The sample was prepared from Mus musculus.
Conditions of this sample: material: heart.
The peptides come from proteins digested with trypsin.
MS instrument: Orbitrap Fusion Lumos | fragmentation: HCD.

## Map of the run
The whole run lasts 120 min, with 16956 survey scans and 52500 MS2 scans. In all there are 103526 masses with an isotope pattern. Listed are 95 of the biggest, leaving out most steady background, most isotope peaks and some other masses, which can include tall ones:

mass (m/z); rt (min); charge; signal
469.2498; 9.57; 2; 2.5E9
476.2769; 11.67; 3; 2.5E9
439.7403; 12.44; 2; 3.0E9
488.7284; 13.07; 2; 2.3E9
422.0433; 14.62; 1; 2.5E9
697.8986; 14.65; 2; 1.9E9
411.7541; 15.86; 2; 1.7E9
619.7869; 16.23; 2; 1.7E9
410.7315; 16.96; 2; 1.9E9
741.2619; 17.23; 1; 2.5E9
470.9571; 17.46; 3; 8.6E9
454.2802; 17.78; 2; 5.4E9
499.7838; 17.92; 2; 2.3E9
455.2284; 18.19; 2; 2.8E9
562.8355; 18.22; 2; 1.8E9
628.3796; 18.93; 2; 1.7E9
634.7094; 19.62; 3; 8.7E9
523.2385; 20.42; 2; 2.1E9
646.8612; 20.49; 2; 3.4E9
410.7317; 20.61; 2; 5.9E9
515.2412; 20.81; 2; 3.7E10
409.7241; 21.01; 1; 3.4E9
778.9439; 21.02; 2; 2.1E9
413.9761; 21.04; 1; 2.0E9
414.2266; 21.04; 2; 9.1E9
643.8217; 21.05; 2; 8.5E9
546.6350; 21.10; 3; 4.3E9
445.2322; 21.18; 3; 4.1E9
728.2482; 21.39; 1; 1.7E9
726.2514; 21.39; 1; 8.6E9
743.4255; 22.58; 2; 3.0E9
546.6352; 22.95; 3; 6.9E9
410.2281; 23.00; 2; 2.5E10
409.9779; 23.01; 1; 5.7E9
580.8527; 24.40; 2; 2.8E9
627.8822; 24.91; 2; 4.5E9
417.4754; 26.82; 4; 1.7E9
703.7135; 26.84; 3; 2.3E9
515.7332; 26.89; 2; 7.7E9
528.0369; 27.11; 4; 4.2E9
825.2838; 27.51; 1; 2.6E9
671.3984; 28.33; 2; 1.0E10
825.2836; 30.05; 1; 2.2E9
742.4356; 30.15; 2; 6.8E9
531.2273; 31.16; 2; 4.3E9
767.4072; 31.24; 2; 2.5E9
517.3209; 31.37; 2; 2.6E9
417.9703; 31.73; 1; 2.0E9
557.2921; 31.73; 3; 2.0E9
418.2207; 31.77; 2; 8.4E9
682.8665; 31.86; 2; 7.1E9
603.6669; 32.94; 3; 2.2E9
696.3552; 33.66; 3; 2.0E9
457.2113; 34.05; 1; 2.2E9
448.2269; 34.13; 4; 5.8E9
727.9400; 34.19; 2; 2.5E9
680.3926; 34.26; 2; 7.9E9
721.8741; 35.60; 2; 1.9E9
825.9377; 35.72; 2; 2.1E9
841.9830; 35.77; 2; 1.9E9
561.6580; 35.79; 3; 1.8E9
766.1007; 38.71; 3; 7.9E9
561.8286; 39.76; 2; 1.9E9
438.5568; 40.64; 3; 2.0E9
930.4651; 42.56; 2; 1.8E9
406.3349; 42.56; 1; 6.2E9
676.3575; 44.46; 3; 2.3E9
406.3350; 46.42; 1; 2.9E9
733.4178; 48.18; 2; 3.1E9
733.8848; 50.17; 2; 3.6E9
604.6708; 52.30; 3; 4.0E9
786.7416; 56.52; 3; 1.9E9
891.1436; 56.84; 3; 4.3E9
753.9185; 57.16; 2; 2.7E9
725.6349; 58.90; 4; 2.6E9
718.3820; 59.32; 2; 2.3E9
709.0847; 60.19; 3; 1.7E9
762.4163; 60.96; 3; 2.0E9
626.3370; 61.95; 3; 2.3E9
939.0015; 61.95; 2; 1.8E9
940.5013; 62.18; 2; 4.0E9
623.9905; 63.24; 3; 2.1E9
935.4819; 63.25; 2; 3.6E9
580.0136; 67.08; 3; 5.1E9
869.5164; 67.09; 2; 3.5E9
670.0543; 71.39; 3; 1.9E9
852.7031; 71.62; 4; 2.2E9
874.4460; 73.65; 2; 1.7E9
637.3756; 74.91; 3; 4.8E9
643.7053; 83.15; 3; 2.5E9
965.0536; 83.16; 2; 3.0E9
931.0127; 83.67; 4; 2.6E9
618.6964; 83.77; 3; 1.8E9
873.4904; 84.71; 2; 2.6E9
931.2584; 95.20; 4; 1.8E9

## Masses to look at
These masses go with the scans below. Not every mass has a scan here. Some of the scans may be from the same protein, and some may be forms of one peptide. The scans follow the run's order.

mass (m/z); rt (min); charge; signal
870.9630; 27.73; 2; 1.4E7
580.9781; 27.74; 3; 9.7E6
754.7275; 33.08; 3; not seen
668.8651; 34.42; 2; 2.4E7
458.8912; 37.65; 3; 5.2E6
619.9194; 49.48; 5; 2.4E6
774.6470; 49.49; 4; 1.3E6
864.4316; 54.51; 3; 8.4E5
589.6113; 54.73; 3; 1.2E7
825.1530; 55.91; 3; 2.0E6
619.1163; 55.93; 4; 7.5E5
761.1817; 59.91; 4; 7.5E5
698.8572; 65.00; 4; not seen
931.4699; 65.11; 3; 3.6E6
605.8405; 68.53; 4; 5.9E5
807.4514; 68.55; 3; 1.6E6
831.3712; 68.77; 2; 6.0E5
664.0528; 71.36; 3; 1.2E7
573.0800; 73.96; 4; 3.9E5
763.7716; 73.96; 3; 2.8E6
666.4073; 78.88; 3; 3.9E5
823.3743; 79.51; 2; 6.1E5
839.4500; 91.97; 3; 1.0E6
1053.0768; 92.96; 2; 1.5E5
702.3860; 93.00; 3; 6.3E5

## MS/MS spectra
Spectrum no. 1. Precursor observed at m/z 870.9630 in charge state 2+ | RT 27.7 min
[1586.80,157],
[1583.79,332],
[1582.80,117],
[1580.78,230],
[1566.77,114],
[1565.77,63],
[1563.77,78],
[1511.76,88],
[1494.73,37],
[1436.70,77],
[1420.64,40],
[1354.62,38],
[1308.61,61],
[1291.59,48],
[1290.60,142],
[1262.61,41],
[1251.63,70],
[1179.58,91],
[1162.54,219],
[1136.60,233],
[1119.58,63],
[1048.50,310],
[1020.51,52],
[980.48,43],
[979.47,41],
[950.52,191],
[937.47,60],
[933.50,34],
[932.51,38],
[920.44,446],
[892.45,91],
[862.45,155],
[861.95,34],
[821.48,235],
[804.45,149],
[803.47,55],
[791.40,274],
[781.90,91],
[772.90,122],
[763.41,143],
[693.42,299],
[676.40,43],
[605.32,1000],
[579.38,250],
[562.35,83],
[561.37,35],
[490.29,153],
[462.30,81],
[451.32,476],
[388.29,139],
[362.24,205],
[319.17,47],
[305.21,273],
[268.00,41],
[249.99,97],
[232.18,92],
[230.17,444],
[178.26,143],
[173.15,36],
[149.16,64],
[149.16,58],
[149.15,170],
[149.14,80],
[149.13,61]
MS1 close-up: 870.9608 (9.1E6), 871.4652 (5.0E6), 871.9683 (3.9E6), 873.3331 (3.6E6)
Sequences that fit:
#1 [TMTpro]-GQDWEQNQK[TMTpro]	99%
Annotation: 305.21 cleaved tag, 362.24 b1, 451.32 y1, 462.30 a2, 490.29 b2, 561.37 y2-H2O, 562.35 y2-NH3, 579.38 y2, 605.32 b3, 676.40 y3-NH3, 693.42 y3, 763.41 a4, 791.40 b4, 803.47 y4-H2O, 804.45 y4-NH3, 821.48 y4, 861.95 parent-H2O 2+, 862.45 parent-NH3 2+, 892.45 a5, 920.44 b5, 932.51 y5-H2O, 933.50 y5-NH3, 950.52 y5, 1020.51 a6, 1048.50 b6, 1119.58 y6-NH3, 1136.60 y6, 1162.54 b7, 1251.63 y7, 1262.61 a8, 1290.60 b8

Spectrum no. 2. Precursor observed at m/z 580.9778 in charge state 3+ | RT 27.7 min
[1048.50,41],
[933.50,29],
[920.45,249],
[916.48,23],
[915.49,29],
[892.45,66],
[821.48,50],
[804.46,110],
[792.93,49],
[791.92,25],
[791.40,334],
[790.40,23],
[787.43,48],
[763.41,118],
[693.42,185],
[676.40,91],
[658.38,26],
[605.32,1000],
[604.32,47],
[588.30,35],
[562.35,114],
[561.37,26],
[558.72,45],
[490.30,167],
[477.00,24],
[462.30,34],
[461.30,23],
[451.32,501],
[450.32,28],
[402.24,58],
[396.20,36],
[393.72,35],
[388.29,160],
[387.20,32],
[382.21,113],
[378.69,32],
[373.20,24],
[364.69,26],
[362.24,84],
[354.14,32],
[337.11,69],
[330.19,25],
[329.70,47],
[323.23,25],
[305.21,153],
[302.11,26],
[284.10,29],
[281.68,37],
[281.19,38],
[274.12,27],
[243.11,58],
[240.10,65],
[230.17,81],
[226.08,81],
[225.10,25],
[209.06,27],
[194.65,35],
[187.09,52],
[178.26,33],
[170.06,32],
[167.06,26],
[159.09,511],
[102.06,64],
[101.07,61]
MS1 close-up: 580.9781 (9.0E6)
Same neutral mass as scan 1, at another charge and at about the same time. Shared peaks include scan 1's b2, b3, b4, b5, b6, y1, y3 and y4.
Sequences that fit:
#1 [TMTpro]-GQDWEQNQK[TMTpro]	99%
Annotation: 101.07 imm Q, 102.06 imm E, 159.09 imm W, 243.11 QN internal, 274.12 DW-CO internal, 281.68 y2-NH3 2+, 302.11 DW internal, 305.21 cleaved tag, 362.24 b1, 451.32 y1, 462.30 a2, 490.30 b2, 561.37 y2-H2O, 562.35 y2-NH3, 588.30 b3-NH3, 605.32 b3, 676.40 y3-NH3, 693.42 y3, 763.41 a4, 791.40 b4, 804.46 y4-NH3, 821.48 y4, 892.45 a5, 920.45 b5, 933.50 y5-NH3, 1048.50 b6

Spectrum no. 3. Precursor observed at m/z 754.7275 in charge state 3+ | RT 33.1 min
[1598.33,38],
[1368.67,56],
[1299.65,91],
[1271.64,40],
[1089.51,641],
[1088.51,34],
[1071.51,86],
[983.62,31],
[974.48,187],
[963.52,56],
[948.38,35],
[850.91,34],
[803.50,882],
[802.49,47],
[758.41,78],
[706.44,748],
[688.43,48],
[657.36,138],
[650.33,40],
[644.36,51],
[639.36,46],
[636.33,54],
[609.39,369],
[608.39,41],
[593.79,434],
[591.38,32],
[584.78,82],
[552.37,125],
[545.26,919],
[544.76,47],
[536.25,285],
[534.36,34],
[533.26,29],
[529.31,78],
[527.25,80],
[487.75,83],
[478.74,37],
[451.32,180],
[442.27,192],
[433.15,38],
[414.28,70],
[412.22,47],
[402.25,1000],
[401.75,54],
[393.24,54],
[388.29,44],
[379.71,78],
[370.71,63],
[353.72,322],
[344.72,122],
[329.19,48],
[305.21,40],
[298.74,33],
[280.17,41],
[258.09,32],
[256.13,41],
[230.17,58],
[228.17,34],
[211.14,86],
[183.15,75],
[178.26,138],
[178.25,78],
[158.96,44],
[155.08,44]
Sequences that fit:
#1 [TMTpro]-HSQTTDDPLC[Carbamidomethyl]PPGTK[TMTpro]	99%
Annotation: 155.08 PG internal, 183.15 PL-CO internal, 211.14 PL internal, 256.13 PGT internal, 258.09 C[Carbamidomethyl]P internal, 305.21 cleaved tag, 329.19 b3 2+, 344.72 y4-H2O 2+, 353.72 y4 2+, 370.71 b4-H2O 2+, 379.71 b4 2+, 393.24 y5-H2O 2+, 402.25 y5 2+, 414.28 a1, 433.15 TTDD internal, 442.27 b1, 451.32 y1, 478.74 b6-H2O 2+, 487.75 b6 2+, 529.31 b2, 534.36 y2-H2O, 536.25 b7-H2O 2+, 545.26 b7 2+, 552.37 y2, 584.78 b8-H2O 2+, 591.38 y3-H2O, 593.79 b8 2+, 609.39 y3, 636.33 y9-NH3 2+, 639.36 b3-H2O, 650.33 b9 2+, 657.36 b3, 688.43 y4-H2O, 706.44 y4, 758.41 b4, 803.50 y5, 963.52 y6, 974.48 b6, 1071.51 b7-H2O, 1089.51 b7, 1299.65 b9

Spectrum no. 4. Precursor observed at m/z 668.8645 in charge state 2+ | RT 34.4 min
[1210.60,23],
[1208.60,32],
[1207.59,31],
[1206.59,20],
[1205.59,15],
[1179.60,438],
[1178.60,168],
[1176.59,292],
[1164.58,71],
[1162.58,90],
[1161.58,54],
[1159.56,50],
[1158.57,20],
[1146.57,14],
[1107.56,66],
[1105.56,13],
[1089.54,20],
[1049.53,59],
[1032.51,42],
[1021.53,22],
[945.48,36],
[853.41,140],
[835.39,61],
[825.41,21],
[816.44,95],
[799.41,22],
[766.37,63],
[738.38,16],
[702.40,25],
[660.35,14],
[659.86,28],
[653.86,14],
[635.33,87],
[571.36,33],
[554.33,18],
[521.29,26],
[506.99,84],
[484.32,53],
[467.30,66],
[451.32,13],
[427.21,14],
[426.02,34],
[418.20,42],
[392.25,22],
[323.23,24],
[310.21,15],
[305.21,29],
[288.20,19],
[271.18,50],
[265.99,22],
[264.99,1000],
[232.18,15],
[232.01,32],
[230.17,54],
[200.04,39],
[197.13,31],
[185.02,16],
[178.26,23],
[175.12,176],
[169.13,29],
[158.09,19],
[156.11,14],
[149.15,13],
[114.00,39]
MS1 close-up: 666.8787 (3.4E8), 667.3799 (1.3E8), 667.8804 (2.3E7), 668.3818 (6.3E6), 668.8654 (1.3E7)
Sequences that fit:
#1 [TMTpro]-SENMSPVLR	99%
Annotation: 158.09 y1-NH3, 175.12 y1, 271.18 y2-NH3, 288.20 y2, 305.21 cleaved tag, 310.21 PVL internal, 392.25 b1, 467.30 y4-NH3, 484.32 y4, 521.29 b2, 554.33 y5-NH3, 571.36 y5, 635.33 b3, 659.86 parent-H2O 2+, 660.35 parent-NH3 2+, 702.40 y6, 738.38 a4, 766.37 b4, 799.41 y7-NH3, 816.44 y7, 825.41 a5, 835.39 b5-H2O, 853.41 b5, 945.48 y8, 1021.53 a7, 1049.53 b7

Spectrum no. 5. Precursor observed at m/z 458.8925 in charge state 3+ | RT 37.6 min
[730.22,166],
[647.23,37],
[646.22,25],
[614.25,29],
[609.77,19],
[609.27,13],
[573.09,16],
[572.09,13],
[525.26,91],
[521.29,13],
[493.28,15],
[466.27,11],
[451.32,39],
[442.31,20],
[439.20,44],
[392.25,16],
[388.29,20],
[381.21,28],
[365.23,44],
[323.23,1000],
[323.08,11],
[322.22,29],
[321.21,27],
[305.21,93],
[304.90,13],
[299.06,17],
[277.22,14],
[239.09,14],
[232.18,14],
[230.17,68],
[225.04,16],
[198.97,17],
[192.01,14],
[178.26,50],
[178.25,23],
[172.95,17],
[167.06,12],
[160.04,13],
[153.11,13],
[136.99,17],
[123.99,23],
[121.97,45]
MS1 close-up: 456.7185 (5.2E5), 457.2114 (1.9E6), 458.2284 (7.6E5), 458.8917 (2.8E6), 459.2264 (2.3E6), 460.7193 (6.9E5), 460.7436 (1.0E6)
Sequences that fit: unidentified

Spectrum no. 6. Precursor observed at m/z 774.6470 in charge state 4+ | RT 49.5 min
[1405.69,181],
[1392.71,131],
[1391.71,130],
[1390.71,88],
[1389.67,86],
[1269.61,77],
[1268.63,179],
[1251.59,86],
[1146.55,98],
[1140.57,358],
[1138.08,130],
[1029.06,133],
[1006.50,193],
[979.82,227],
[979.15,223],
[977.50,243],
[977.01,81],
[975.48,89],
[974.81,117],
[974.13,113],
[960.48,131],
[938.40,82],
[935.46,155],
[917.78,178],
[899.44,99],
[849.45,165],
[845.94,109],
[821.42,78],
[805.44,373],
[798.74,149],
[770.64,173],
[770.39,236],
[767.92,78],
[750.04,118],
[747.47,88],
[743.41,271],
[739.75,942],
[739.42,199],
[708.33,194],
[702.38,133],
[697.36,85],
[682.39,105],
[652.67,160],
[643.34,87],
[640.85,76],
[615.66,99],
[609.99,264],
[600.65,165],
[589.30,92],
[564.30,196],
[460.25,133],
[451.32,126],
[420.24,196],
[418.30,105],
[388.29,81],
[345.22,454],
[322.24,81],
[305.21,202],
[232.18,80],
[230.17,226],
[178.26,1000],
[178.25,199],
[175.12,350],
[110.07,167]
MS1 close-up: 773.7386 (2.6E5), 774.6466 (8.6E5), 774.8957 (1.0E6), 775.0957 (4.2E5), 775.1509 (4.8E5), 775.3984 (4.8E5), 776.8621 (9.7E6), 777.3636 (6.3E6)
Sequences that fit:
#1 [TMTpro]-DC[Carbamidomethyl]QLNAHK[TMTpro]DHQYQFLEDAVR	99%
Annotation: 110.07 imm H, 175.12 y1, 305.21 cleaved tag, 345.22 y3, 420.24 b1, 460.25 y4, 564.30 b9 3+, 589.30 y5, 609.99 b10 3+, 652.67 b11 3+, 697.36 y14 3+, 702.38 y6, 708.33 b3, 770.39 parent-NH3 4+, 770.64 parent-NH3 4+ isotope, 798.74 b14 3+, 821.42 b4, 845.94 b9 2+, 849.45 y7, 917.78 b17 3+, 935.46 b5, 960.48 y8-NH3, 977.01 y13 2+, 977.50 y8, 1006.50 b6, 1138.08 y16 2+, 1140.57 y9, 1268.63 y10, 1405.69 y11

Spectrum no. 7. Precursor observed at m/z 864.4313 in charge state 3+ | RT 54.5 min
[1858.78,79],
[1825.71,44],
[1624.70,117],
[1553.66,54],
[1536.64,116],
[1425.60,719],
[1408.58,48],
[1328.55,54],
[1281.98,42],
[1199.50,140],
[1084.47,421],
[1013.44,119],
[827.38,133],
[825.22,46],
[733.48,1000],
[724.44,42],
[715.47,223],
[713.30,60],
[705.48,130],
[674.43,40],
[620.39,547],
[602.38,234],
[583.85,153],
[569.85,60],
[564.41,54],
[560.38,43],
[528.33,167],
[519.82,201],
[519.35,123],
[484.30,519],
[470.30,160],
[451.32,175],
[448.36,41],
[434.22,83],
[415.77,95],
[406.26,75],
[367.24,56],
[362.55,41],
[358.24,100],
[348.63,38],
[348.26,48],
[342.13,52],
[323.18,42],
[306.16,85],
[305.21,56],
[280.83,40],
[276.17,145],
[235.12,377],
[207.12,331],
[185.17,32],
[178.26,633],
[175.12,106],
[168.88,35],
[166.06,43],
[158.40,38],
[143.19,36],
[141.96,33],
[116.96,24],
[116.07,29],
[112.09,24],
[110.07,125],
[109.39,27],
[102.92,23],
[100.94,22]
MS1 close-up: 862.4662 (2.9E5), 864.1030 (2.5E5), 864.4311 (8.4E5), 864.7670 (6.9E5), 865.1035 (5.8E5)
Sequences that fit:
#1 [TMTpro]-TLTLPHAQPEDAGEYVC[Carbamidomethyl]ETR	99%
Annotation: 110.07 imm H, 112.09 imm R-NH3, 175.12 y1, 207.12 PH-CO internal, 235.12 PH internal, 276.17 y2, 305.21 cleaved tag, 306.16 PHA internal, 342.13 PED internal, 406.26 b1, 434.22 PHAQ internal, 484.30 b6 2+, 519.35 b2, 519.82 b7 2+, 583.85 b8 2+, 602.38 b3-H2O, 620.39 b3, 705.48 a4, 713.30 y12 2+, 715.47 b4-H2O, 733.48 b4, 827.38 y6, 1013.44 y8, 1084.47 y9, 1199.50 y10, 1328.55 y11, 1408.58 y12-NH3, 1425.60 y12, 1536.64 y13-NH3, 1553.66 y13, 1624.70 y14

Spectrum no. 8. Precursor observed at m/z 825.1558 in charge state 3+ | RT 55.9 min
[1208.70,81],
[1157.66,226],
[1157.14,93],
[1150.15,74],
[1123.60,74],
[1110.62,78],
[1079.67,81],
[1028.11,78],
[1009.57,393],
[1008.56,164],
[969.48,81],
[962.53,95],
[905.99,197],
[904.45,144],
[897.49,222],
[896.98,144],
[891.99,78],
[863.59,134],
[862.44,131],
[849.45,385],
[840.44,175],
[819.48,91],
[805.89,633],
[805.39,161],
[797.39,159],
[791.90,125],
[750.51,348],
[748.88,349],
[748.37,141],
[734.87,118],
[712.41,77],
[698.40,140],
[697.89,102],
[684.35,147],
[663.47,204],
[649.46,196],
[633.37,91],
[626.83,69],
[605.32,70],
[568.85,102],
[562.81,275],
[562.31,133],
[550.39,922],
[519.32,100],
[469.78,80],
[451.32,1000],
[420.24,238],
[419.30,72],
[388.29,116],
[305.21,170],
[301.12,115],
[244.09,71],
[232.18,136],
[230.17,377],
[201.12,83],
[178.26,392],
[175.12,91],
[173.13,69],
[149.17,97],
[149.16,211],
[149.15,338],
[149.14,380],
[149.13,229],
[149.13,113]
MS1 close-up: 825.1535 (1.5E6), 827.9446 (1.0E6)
Sequences that fit:
#1 [TMTpro]-DGQK[TMTpro]VEESESLIVK[TMTpro]	90%
Annotation: 305.21 cleaved tag, 420.24 b1, 451.32 y1, 519.32 b4 2+, 550.39 y2, 568.85 b5 2+, 605.32 b3, 633.37 b6 2+, 663.47 y3, 697.89 b7 2+, 698.40 b7 2+ isotope, 819.48 parent-NH3 3+, 840.44 b10-H2O 2+, 849.45 b10 2+, 863.59 y5, 896.98 b11-H2O 2+, 897.49 b11-H2O 2+ isotope, 905.99 b11 2+, 962.53 b12 2+, 1079.67 y7, 1208.70 y8

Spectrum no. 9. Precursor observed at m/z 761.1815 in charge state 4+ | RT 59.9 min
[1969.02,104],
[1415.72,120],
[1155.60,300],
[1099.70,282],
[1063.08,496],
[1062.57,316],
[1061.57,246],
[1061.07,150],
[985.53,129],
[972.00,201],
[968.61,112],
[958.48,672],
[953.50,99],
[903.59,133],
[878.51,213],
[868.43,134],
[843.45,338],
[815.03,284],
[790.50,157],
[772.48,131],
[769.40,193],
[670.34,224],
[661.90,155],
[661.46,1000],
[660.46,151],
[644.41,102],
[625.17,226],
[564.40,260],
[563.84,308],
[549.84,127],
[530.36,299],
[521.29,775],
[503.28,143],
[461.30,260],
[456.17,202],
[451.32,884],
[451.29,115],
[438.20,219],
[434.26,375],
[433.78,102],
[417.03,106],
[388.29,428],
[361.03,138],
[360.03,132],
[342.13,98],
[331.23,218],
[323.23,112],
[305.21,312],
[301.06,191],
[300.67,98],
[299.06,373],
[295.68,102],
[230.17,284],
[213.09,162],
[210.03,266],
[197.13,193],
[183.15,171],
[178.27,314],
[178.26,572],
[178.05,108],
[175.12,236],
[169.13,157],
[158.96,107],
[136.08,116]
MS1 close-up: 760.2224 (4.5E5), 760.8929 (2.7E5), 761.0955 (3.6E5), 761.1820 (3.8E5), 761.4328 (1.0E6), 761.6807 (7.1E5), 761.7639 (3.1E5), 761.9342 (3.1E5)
Sequences that fit:
#1 [TMTpro]-ESPPQDPDENPK[TMTpro]PVLEPLK[TMTpro]	99%
Annotation: 305.21 cleaved tag, 331.23 y3 2+, 342.13 PDE internal, 434.26 b1, 438.20 PPQD internal, 451.32 y1, 456.17 QDPD internal, 503.28 b2-H2O, 521.29 b2, 564.40 y2, 644.41 NPK[TMTpro] internal, 661.46 y3, 772.48 y4-H2O, 790.50 y4, 815.03 y9 2+, 843.45 b5, 903.59 y5, 958.48 b6, 968.61 PK[TMTpro]PVLE internal, 972.00 b12 2+, 985.53 PDENPK[TMTpro] internal, 1099.70 y7

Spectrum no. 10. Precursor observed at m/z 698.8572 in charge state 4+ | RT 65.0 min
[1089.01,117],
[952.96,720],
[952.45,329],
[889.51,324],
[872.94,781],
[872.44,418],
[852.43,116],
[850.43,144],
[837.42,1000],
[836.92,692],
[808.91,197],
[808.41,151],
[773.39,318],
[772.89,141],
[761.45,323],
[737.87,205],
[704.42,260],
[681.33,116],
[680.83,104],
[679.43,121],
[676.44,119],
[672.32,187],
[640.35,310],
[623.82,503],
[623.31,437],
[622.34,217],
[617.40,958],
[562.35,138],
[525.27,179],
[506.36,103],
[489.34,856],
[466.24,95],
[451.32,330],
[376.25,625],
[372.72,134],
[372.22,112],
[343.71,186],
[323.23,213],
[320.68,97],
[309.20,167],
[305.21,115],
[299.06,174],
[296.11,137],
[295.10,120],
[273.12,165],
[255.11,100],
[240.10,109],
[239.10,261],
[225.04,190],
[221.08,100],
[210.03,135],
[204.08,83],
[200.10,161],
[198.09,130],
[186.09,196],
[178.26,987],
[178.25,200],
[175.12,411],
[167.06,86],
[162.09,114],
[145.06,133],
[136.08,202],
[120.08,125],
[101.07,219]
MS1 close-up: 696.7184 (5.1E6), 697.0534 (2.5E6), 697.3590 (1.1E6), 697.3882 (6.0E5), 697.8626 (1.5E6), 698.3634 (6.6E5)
Sequences that fit:
#1 [TMTpro]-ALQSGQC[Carbamidomethyl]AGAALDVFTEEPPRDR	99%
Annotation: 101.07 imm Q, 120.08 imm F, 145.06 SG internal, 175.12 y1, 186.09 GQ internal, 200.10 AGA internal, 273.12 y2-NH3, 305.21 cleaved tag, 320.68 y5 2+, 376.25 b1, 466.24 PPRD internal, 489.34 b2, 617.40 b3, 622.34 y5-H2O, 623.31 y10 2+, 623.82 y10 2+ isotope, 640.35 y5, 672.32 y11-NH3 2+, 680.83 y11 2+, 681.33 y11 2+ isotope, 704.42 b4, 761.45 b5, 772.89 y13 2+, 808.41 y14 2+, 808.91 y14 2+ isotope, 836.92 y15 2+, 837.42 y15 2+ isotope, 872.44 y16 2+, 872.94 y16 2+ isotope, 889.51 b6, 952.45 y17 2+, 952.96 y17 2+ isotope

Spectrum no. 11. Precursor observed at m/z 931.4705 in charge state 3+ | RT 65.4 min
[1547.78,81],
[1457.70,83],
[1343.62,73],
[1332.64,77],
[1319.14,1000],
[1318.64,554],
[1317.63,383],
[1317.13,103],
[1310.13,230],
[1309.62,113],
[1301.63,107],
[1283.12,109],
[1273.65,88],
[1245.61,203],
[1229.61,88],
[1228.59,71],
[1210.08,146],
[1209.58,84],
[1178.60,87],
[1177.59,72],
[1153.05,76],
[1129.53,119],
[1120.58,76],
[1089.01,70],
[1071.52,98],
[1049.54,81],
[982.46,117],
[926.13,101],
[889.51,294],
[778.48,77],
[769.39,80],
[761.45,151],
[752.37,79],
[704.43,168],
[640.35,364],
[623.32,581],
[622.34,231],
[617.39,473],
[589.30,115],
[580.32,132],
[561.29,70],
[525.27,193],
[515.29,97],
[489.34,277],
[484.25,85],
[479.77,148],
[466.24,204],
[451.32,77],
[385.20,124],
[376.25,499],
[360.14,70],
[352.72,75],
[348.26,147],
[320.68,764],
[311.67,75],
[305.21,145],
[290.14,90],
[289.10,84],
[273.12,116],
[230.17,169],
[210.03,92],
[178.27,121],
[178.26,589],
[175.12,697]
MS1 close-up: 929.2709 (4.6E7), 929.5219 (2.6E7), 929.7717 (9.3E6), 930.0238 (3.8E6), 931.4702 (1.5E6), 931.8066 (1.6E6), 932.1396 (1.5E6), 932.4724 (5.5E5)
Same neutral mass as scan 10, at another charge and at about the same time. The peaks in common include scan 10's b3, b4, b5, b6, y1, y5, y5 2+ and y10 2+.
Sequences that fit:
#1 [TMTpro]-ALQSGQC[Carbamidomethyl]AGAALDVFTEEPPRDR	99%
Annotation: 175.12 y1, 273.12 y2-NH3, 289.10 QC[Carbamidomethyl] internal, 290.14 y2, 305.21 cleaved tag, 311.67 y5-H2O 2+, 320.68 y5 2+, 348.26 a1, 360.14 QC[Carbamidomethyl]A internal, 376.25 b1, 385.20 y6 2+, 466.24 PPRD internal, 489.34 b2, 617.39 b3, 622.34 y5-H2O, 623.32 y10 2+, 640.35 y5, 704.43 b4, 752.37 y6-NH3, 761.45 b5, 769.39 y6, 889.51 b6, 982.46 y8-NH3, 1049.54 b7, 1120.58 b8, 1129.53 y9-NH3, 1177.59 b9, 1178.60 b9 isotope, 1228.59 y10-NH3, 1245.61 y10, 1343.62 y11-NH3, 1547.78 b13

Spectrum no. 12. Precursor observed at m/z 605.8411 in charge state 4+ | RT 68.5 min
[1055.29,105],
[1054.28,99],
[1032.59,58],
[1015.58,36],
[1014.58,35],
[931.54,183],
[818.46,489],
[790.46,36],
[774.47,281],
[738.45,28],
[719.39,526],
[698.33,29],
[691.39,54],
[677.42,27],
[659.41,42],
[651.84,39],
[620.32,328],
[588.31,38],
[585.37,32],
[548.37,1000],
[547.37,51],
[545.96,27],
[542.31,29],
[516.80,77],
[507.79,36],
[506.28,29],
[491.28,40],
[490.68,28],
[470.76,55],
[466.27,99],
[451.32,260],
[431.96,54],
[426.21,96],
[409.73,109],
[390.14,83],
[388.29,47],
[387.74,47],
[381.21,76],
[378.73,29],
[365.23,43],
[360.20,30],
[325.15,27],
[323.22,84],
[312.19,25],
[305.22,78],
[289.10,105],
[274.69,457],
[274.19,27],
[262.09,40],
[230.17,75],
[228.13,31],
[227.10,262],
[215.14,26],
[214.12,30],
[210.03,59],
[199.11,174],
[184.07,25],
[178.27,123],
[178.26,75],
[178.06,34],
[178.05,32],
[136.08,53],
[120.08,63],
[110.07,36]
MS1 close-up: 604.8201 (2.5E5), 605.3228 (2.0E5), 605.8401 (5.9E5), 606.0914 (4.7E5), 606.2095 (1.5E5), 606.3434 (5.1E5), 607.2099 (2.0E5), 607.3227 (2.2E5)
Sequences that fit:
#1 [TMTpro]-GEEVVLTC[Carbamidomethyl]QVGGLPEPK[TMTpro]	99%
Annotation: 199.11 PE-CO internal, 214.12 VGG internal, 215.14 LT internal, 227.10 PE internal, 228.13 QV internal, 262.09 TC[Carbamidomethyl] internal, 274.69 y2 2+, 289.10 C[Carbamidomethyl]Q internal, 305.22 cleaved tag, 378.73 y4-H2O 2+, 387.74 y4 2+, 390.14 TC[Carbamidomethyl]Q internal, 451.32 y1, 491.28 b2, 548.37 y2, 620.32 b3, 659.41 y3-H2O, 677.42 y3, 691.39 a4, 719.39 b4, 774.47 y4, 790.46 a5, 818.46 b5, 931.54 b6, 1014.58 b7-H2O, 1015.58 b7-H2O isotope, 1032.59 b7

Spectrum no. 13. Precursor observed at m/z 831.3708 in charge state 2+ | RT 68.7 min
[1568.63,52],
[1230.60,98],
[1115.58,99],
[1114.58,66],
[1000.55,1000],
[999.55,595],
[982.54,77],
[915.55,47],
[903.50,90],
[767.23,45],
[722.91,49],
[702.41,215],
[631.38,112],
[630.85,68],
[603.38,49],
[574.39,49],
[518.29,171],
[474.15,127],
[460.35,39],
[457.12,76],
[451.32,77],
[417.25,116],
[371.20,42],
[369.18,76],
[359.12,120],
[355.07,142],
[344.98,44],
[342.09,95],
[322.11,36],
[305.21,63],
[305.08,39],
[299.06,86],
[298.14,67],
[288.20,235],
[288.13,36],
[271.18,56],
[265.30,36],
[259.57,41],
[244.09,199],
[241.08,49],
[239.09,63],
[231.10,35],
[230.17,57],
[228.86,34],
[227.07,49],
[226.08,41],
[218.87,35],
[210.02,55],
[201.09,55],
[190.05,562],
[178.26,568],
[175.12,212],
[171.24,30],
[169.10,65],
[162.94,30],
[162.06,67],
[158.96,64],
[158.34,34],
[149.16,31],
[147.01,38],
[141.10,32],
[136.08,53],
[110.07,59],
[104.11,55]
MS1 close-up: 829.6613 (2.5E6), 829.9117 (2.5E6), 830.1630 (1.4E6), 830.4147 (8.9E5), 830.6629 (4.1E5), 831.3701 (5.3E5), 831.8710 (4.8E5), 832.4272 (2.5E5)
Sequences that fit:
#1 [Acetyl]-M[Oxidation]DQDDPAEALTELR	99%
Annotation: 162.06 a1, 175.12 y1, 190.05 b1, 241.08 b2-CH4SO, 271.18 y2-NH3, 288.20 y2, 298.14 PAE internal, 305.08 b2, 359.12 DQD internal, 369.18 PAEA internal, 417.25 y3, 474.15 DQDD internal, 518.29 y4, 631.38 y5, 702.41 y6, 999.55 y9

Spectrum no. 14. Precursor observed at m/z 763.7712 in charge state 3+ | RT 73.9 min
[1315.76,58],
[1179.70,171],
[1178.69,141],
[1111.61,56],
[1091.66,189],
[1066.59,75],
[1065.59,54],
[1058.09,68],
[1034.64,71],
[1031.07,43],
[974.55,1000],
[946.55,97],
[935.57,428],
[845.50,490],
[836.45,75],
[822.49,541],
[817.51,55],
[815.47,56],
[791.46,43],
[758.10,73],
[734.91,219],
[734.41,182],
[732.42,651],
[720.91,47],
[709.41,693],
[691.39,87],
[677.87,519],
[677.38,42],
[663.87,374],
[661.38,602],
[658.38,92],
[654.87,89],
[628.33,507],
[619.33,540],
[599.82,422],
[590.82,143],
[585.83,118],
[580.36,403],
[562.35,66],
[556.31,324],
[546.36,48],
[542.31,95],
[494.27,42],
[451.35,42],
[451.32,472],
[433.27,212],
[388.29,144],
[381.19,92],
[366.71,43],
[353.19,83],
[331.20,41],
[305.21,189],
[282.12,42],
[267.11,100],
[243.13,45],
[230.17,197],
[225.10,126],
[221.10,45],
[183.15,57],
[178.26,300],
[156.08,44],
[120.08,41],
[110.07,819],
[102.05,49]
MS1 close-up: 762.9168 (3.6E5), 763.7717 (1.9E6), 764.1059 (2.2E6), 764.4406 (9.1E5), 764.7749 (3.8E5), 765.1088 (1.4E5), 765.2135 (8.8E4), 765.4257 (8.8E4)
Sequences that fit:
#1 [TMTpro]-QLDALEHSGVLLEEK[TMTpro]	99%
Annotation: 102.05 imm E, 110.07 imm H, 225.10 HS internal, 243.13 LE internal, 267.11 EH internal, 282.12 HSG internal, 305.21 cleaved tag, 381.19 HSGV internal, 433.27 b1, 451.32 y1, 546.36 b2, 556.31 b7 2+, 562.35 y2-H2O, 580.36 y2, 590.82 b8-H2O 2+, 599.82 b8 2+, 619.33 b9-H2O 2+, 628.33 b9 2+, 658.38 y9 2+, 661.38 b3, 677.87 b10 2+, 691.39 y3-H2O, 709.41 y3, 732.42 b4, 734.41 b11 2+, 734.91 b11 2+ isotope, 817.51 a5, 822.49 y4, 845.50 b5, 935.57 y5, 946.55 a6, 974.55 b6, 1034.64 y6, 1091.66 y7, 1111.61 b7, 1178.69 y8, 1179.70 y8 isotope, 1315.76 y9

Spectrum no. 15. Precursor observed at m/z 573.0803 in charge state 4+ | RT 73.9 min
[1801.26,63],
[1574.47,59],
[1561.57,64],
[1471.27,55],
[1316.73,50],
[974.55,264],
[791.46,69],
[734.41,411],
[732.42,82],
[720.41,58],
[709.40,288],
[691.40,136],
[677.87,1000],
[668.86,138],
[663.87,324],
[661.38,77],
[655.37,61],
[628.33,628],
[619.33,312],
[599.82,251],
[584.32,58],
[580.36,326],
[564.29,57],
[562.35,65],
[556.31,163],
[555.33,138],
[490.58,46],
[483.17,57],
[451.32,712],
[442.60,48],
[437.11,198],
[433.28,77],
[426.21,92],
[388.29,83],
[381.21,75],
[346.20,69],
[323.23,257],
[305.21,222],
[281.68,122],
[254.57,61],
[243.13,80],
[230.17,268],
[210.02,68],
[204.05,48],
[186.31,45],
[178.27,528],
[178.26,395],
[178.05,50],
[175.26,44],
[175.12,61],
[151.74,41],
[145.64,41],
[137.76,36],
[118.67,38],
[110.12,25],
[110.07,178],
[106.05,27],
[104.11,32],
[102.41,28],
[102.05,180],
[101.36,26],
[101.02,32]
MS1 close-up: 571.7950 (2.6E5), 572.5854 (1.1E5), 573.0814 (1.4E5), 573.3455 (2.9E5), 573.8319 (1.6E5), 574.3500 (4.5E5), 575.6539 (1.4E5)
Same neutral mass as scan 14, at another charge and at about the same time. The peaks in common include that scan's b7 2+, b8 2+, b9 2+, b10 2+, b11 2+, y1, y2 and y3.
Sequences that fit:
#1 [TMTpro]-QLDALEHSGVLLEEK[TMTpro]	99%
Annotation: 102.05 imm E, 110.07 imm H, 243.13 LE internal, 281.68 y2-H2O 2+, 305.21 cleaved tag, 346.20 y3-H2O 2+, 433.28 b1, 451.32 y1, 556.31 b7 2+, 562.35 y2-H2O, 580.36 y2, 599.82 b8 2+, 619.33 b9-H2O 2+, 628.33 b9 2+, 661.38 b3, 668.86 b10-H2O 2+, 677.87 b10 2+, 691.40 y3-H2O, 709.40 y3, 732.42 b4, 734.41 b11 2+, 974.55 b6

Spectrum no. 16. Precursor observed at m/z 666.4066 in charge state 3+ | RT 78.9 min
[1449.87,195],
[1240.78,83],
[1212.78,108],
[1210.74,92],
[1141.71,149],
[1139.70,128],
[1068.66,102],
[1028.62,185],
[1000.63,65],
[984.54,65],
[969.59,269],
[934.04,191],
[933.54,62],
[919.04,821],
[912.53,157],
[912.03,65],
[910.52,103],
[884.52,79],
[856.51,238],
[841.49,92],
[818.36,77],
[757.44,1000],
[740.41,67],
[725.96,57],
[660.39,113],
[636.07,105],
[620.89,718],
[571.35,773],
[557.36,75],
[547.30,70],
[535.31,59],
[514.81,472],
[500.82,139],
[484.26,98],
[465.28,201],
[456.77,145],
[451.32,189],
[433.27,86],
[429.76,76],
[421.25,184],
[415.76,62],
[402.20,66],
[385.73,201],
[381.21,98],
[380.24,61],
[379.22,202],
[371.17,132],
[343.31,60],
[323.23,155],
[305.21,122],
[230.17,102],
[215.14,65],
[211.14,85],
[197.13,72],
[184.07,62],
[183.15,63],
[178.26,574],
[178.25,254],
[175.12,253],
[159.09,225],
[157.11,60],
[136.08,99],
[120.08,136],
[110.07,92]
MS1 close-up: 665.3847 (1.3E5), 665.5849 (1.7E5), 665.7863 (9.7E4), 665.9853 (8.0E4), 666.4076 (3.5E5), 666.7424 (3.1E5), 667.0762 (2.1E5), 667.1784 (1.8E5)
Sequences that fit:
#1 [TMTpro]-SRPAAAAVLVPLC[Carbamidomethyl]LVR	99%
Annotation: 157.11 y1-H2O, 175.12 y1, 183.15 PL-CO internal, 197.13 VP internal, 211.14 PL internal, 305.21 cleaved tag, 371.17 PLC[Carbamidomethyl] internal, 379.22 y6 2+, 385.73 b5-NH3 2+, 421.25 b6-NH3 2+, 429.76 b6 2+, 456.77 b7-NH3 2+, 465.28 b7 2+, 484.26 PLC[Carbamidomethyl]L internal, 514.81 b8 2+, 547.30 y4, 571.35 b9 2+, 620.89 b10 2+, 725.96 b12 2+, 740.41 y6-NH3, 757.44 y6, 841.49 b6-NH3, 856.51 y7, 912.53 b7-NH3, 969.59 y8, 1000.63 a8, 1028.62 b8, 1068.66 y9, 1139.70 y10, 1141.71 b9, 1210.74 y11, 1212.78 a10, 1240.78 b10, 1449.87 y14

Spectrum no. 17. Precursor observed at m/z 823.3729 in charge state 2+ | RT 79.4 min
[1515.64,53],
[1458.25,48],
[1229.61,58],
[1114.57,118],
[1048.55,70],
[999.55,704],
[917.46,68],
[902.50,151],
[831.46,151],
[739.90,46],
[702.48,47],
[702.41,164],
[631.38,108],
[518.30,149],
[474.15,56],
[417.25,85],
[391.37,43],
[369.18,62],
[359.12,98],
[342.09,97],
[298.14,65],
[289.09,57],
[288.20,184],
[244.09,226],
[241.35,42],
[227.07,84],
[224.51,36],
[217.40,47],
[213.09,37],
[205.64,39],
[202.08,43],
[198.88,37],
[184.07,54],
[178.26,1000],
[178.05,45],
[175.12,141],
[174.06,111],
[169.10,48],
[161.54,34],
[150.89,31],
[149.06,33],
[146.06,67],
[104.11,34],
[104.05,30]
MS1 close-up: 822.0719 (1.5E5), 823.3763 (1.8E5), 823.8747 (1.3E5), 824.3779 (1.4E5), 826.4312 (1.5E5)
Relative to scan 13, this peptide measures about 16.00 Da lighter. The peaks in common include scan 13's y1, y2, y3, y4, y5, y6 and y9. Moved by the same mass: scan 13's b1 to 174.06, b2 to 289.09.
Sequences that fit:
#1 [Acetyl]-MDQDDPAEALTELR	99%
Annotation: 104.05 imm M, 146.06 a1, 169.10 PA internal, 174.06 b1, 175.12 y1, 213.09 DP internal, 244.09 DQ internal, 288.20 y2, 289.09 b2, 298.14 PAE internal, 359.12 DQD internal, 369.18 PAEA internal, 417.25 y3, 474.15 DQDD internal, 518.30 y4, 631.38 y5, 702.41 y6, 831.46 y7, 902.50 y8, 999.55 y9, 1114.57 y10, 1229.61 y11

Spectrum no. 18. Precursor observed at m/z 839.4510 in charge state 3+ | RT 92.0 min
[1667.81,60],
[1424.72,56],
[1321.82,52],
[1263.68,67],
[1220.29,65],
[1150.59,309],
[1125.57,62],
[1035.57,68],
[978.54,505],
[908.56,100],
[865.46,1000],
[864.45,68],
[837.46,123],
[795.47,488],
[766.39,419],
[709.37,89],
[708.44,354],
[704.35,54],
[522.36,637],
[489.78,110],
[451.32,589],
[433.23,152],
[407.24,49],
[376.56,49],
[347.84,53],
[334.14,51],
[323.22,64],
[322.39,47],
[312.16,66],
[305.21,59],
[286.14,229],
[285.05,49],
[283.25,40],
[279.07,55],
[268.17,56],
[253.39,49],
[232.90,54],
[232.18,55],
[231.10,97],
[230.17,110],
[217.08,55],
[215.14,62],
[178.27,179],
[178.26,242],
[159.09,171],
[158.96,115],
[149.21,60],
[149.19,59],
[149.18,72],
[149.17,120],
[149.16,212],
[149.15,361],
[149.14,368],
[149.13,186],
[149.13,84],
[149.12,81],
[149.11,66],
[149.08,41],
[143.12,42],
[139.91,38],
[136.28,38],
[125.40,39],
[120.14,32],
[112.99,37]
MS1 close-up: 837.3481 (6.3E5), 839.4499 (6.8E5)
Sequences that fit:
#1 [TMTpro]-STSEGVIGDLDTEISWAK[TMTpro]	99%
Annotation: 159.09 imm W, 217.08 SE internal, 231.10 TE internal, 286.14 EGV internal, 305.21 cleaved tag, 451.32 y1, 522.36 y2, 708.44 y3, 709.37 b4, 766.39 b5, 795.47 y4, 837.46 a6, 865.46 b6, 908.56 y5, 978.54 b7, 1035.57 b8, 1150.59 b9, 1263.68 b10

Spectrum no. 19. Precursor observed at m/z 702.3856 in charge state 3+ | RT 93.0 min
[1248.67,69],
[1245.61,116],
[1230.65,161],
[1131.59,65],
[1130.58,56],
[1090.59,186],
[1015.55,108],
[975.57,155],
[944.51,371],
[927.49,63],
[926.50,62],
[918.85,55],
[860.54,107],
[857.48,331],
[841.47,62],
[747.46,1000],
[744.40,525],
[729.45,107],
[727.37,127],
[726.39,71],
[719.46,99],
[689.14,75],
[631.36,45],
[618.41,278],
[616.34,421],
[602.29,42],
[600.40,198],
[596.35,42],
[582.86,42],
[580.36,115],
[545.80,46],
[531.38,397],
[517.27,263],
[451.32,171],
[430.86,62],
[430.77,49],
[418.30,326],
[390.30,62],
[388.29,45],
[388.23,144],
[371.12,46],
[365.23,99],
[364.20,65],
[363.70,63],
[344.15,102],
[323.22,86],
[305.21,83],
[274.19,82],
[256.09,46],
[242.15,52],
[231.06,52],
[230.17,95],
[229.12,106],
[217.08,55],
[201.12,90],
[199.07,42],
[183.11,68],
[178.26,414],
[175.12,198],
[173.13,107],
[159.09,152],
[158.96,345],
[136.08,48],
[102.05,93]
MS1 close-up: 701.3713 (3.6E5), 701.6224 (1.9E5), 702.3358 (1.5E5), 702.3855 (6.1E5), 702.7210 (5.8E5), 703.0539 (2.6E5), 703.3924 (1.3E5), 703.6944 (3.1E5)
Sequences that fit:
#1 [TMTpro]-LLSELDDASLQVENVR	99%
Annotation: 102.05 imm E, 173.13 LS-CO internal, 175.12 y1, 183.11 LS-H2O internal, 199.07 SE-H2O internal, 201.12 LS internal, 217.08 SE internal, 229.12 LD internal, 231.06 DD internal, 242.15 LQ internal, 274.19 y2, 305.21 cleaved tag, 344.15 LDD internal, 363.70 y6-H2O 2+, 388.23 y3, 390.30 a1, 418.30 b1, 517.27 y4, 531.38 b2, 600.40 b3-H2O, 616.34 y5, 618.41 b3, 719.46 a4, 726.39 y6-H2O, 727.37 y6-NH3, 729.45 b4-H2O, 744.40 y6, 747.46 b4, 857.48 y7, 860.54 b5, 926.50 y8-H2O, 927.49 y8-NH3, 944.51 y8, 975.57 b6, 1015.55 y9, 1090.59 b7, 1130.58 y10, 1131.59 y10 isotope, 1230.65 b9-H2O, 1245.61 y11, 1248.67 b9

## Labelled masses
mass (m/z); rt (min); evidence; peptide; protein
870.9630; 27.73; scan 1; [TMTpro]-GQDWEQNQK[TMTpro]; Nit1
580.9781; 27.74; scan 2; [TMTpro]-GQDWEQNQK[TMTpro]; Nit1
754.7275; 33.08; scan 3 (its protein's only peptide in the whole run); [TMTpro]-HSQTTDDPLC[Carbamidomethyl]PPGTK[TMTpro]; Col4a1 (rests on one peptide)
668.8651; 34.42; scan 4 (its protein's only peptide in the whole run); [TMTpro]-SENMSPVLR; Fadd (rests on one peptide)
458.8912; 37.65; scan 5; unknown; -
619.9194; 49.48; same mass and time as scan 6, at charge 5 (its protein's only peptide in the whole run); [TMTpro]-DC[Carbamidomethyl]QLNAHK[TMTpro]DHQYQFLEDAVR; Trim28 (rests on one peptide)
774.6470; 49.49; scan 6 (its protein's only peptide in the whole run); [TMTpro]-DC[Carbamidomethyl]QLNAHK[TMTpro]DHQYQFLEDAVR; Trim28 (rests on one peptide)
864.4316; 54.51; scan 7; [TMTpro]-TLTLPHAQPEDAGEYVC[Carbamidomethyl]ETR; Obsl1
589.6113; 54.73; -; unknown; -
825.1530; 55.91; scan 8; [TMTpro]-DGQK[TMTpro]VEESESLIVK[TMTpro]; Obsl1
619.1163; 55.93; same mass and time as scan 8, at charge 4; [TMTpro]-DGQK[TMTpro]VEESESLIVK[TMTpro]; Obsl1
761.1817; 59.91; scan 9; [TMTpro]-ESPPQDPDENPK[TMTpro]PVLEPLK[TMTpro]; Obsl1
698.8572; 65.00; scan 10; [TMTpro]-ALQSGQC[Carbamidomethyl]AGAALDVFTEEPPRDR; Phgdh
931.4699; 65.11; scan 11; [TMTpro]-ALQSGQC[Carbamidomethyl]AGAALDVFTEEPPRDR; Phgdh
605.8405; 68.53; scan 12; [TMTpro]-GEEVVLTC[Carbamidomethyl]QVGGLPEPK[TMTpro]; Obsl1
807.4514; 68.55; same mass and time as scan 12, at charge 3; [TMTpro]-GEEVVLTC[Carbamidomethyl]QVGGLPEPK[TMTpro]; Obsl1
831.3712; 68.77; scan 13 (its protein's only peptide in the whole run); [Acetyl]-M[Oxidation]DQDDPAEALTELR; Antkmt (rests on one peptide)
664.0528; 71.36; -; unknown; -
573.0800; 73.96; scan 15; [TMTpro]-QLDALEHSGVLLEEK[TMTpro]; Micall1
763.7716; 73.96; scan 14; [TMTpro]-QLDALEHSGVLLEEK[TMTpro]; Micall1
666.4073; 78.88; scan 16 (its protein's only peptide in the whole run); [TMTpro]-SRPAAAAVLVPLC[Carbamidomethyl]LVR; Nudt8 (rests on one peptide)
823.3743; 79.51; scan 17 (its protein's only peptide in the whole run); [Acetyl]-MDQDDPAEALTELR; Antkmt (rests on one peptide)
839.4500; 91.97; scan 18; [TMTpro]-STSEGVIGDLDTEISWAK[TMTpro]; Utrn
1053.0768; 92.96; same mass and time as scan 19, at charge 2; [TMTpro]-LLSELDDASLQVENVR; Utrn
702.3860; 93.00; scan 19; [TMTpro]-LLSELDDASLQVENVR; Utrn

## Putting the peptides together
- Scans 7, 8, 9 and 12: 4 peptides of Obscurin-like protein 1 (Obsl1, D3YYU8). These scans cover residues 142-158, 231-249, 752-765 and 1137-1156 of its 1804 residues.
- Scans 18 and 19: 2 peptides of Utrophin (Utrn, E9Q6R7). These scans cover residues 1571-1588 and 1693-1708 of its 3430 residues.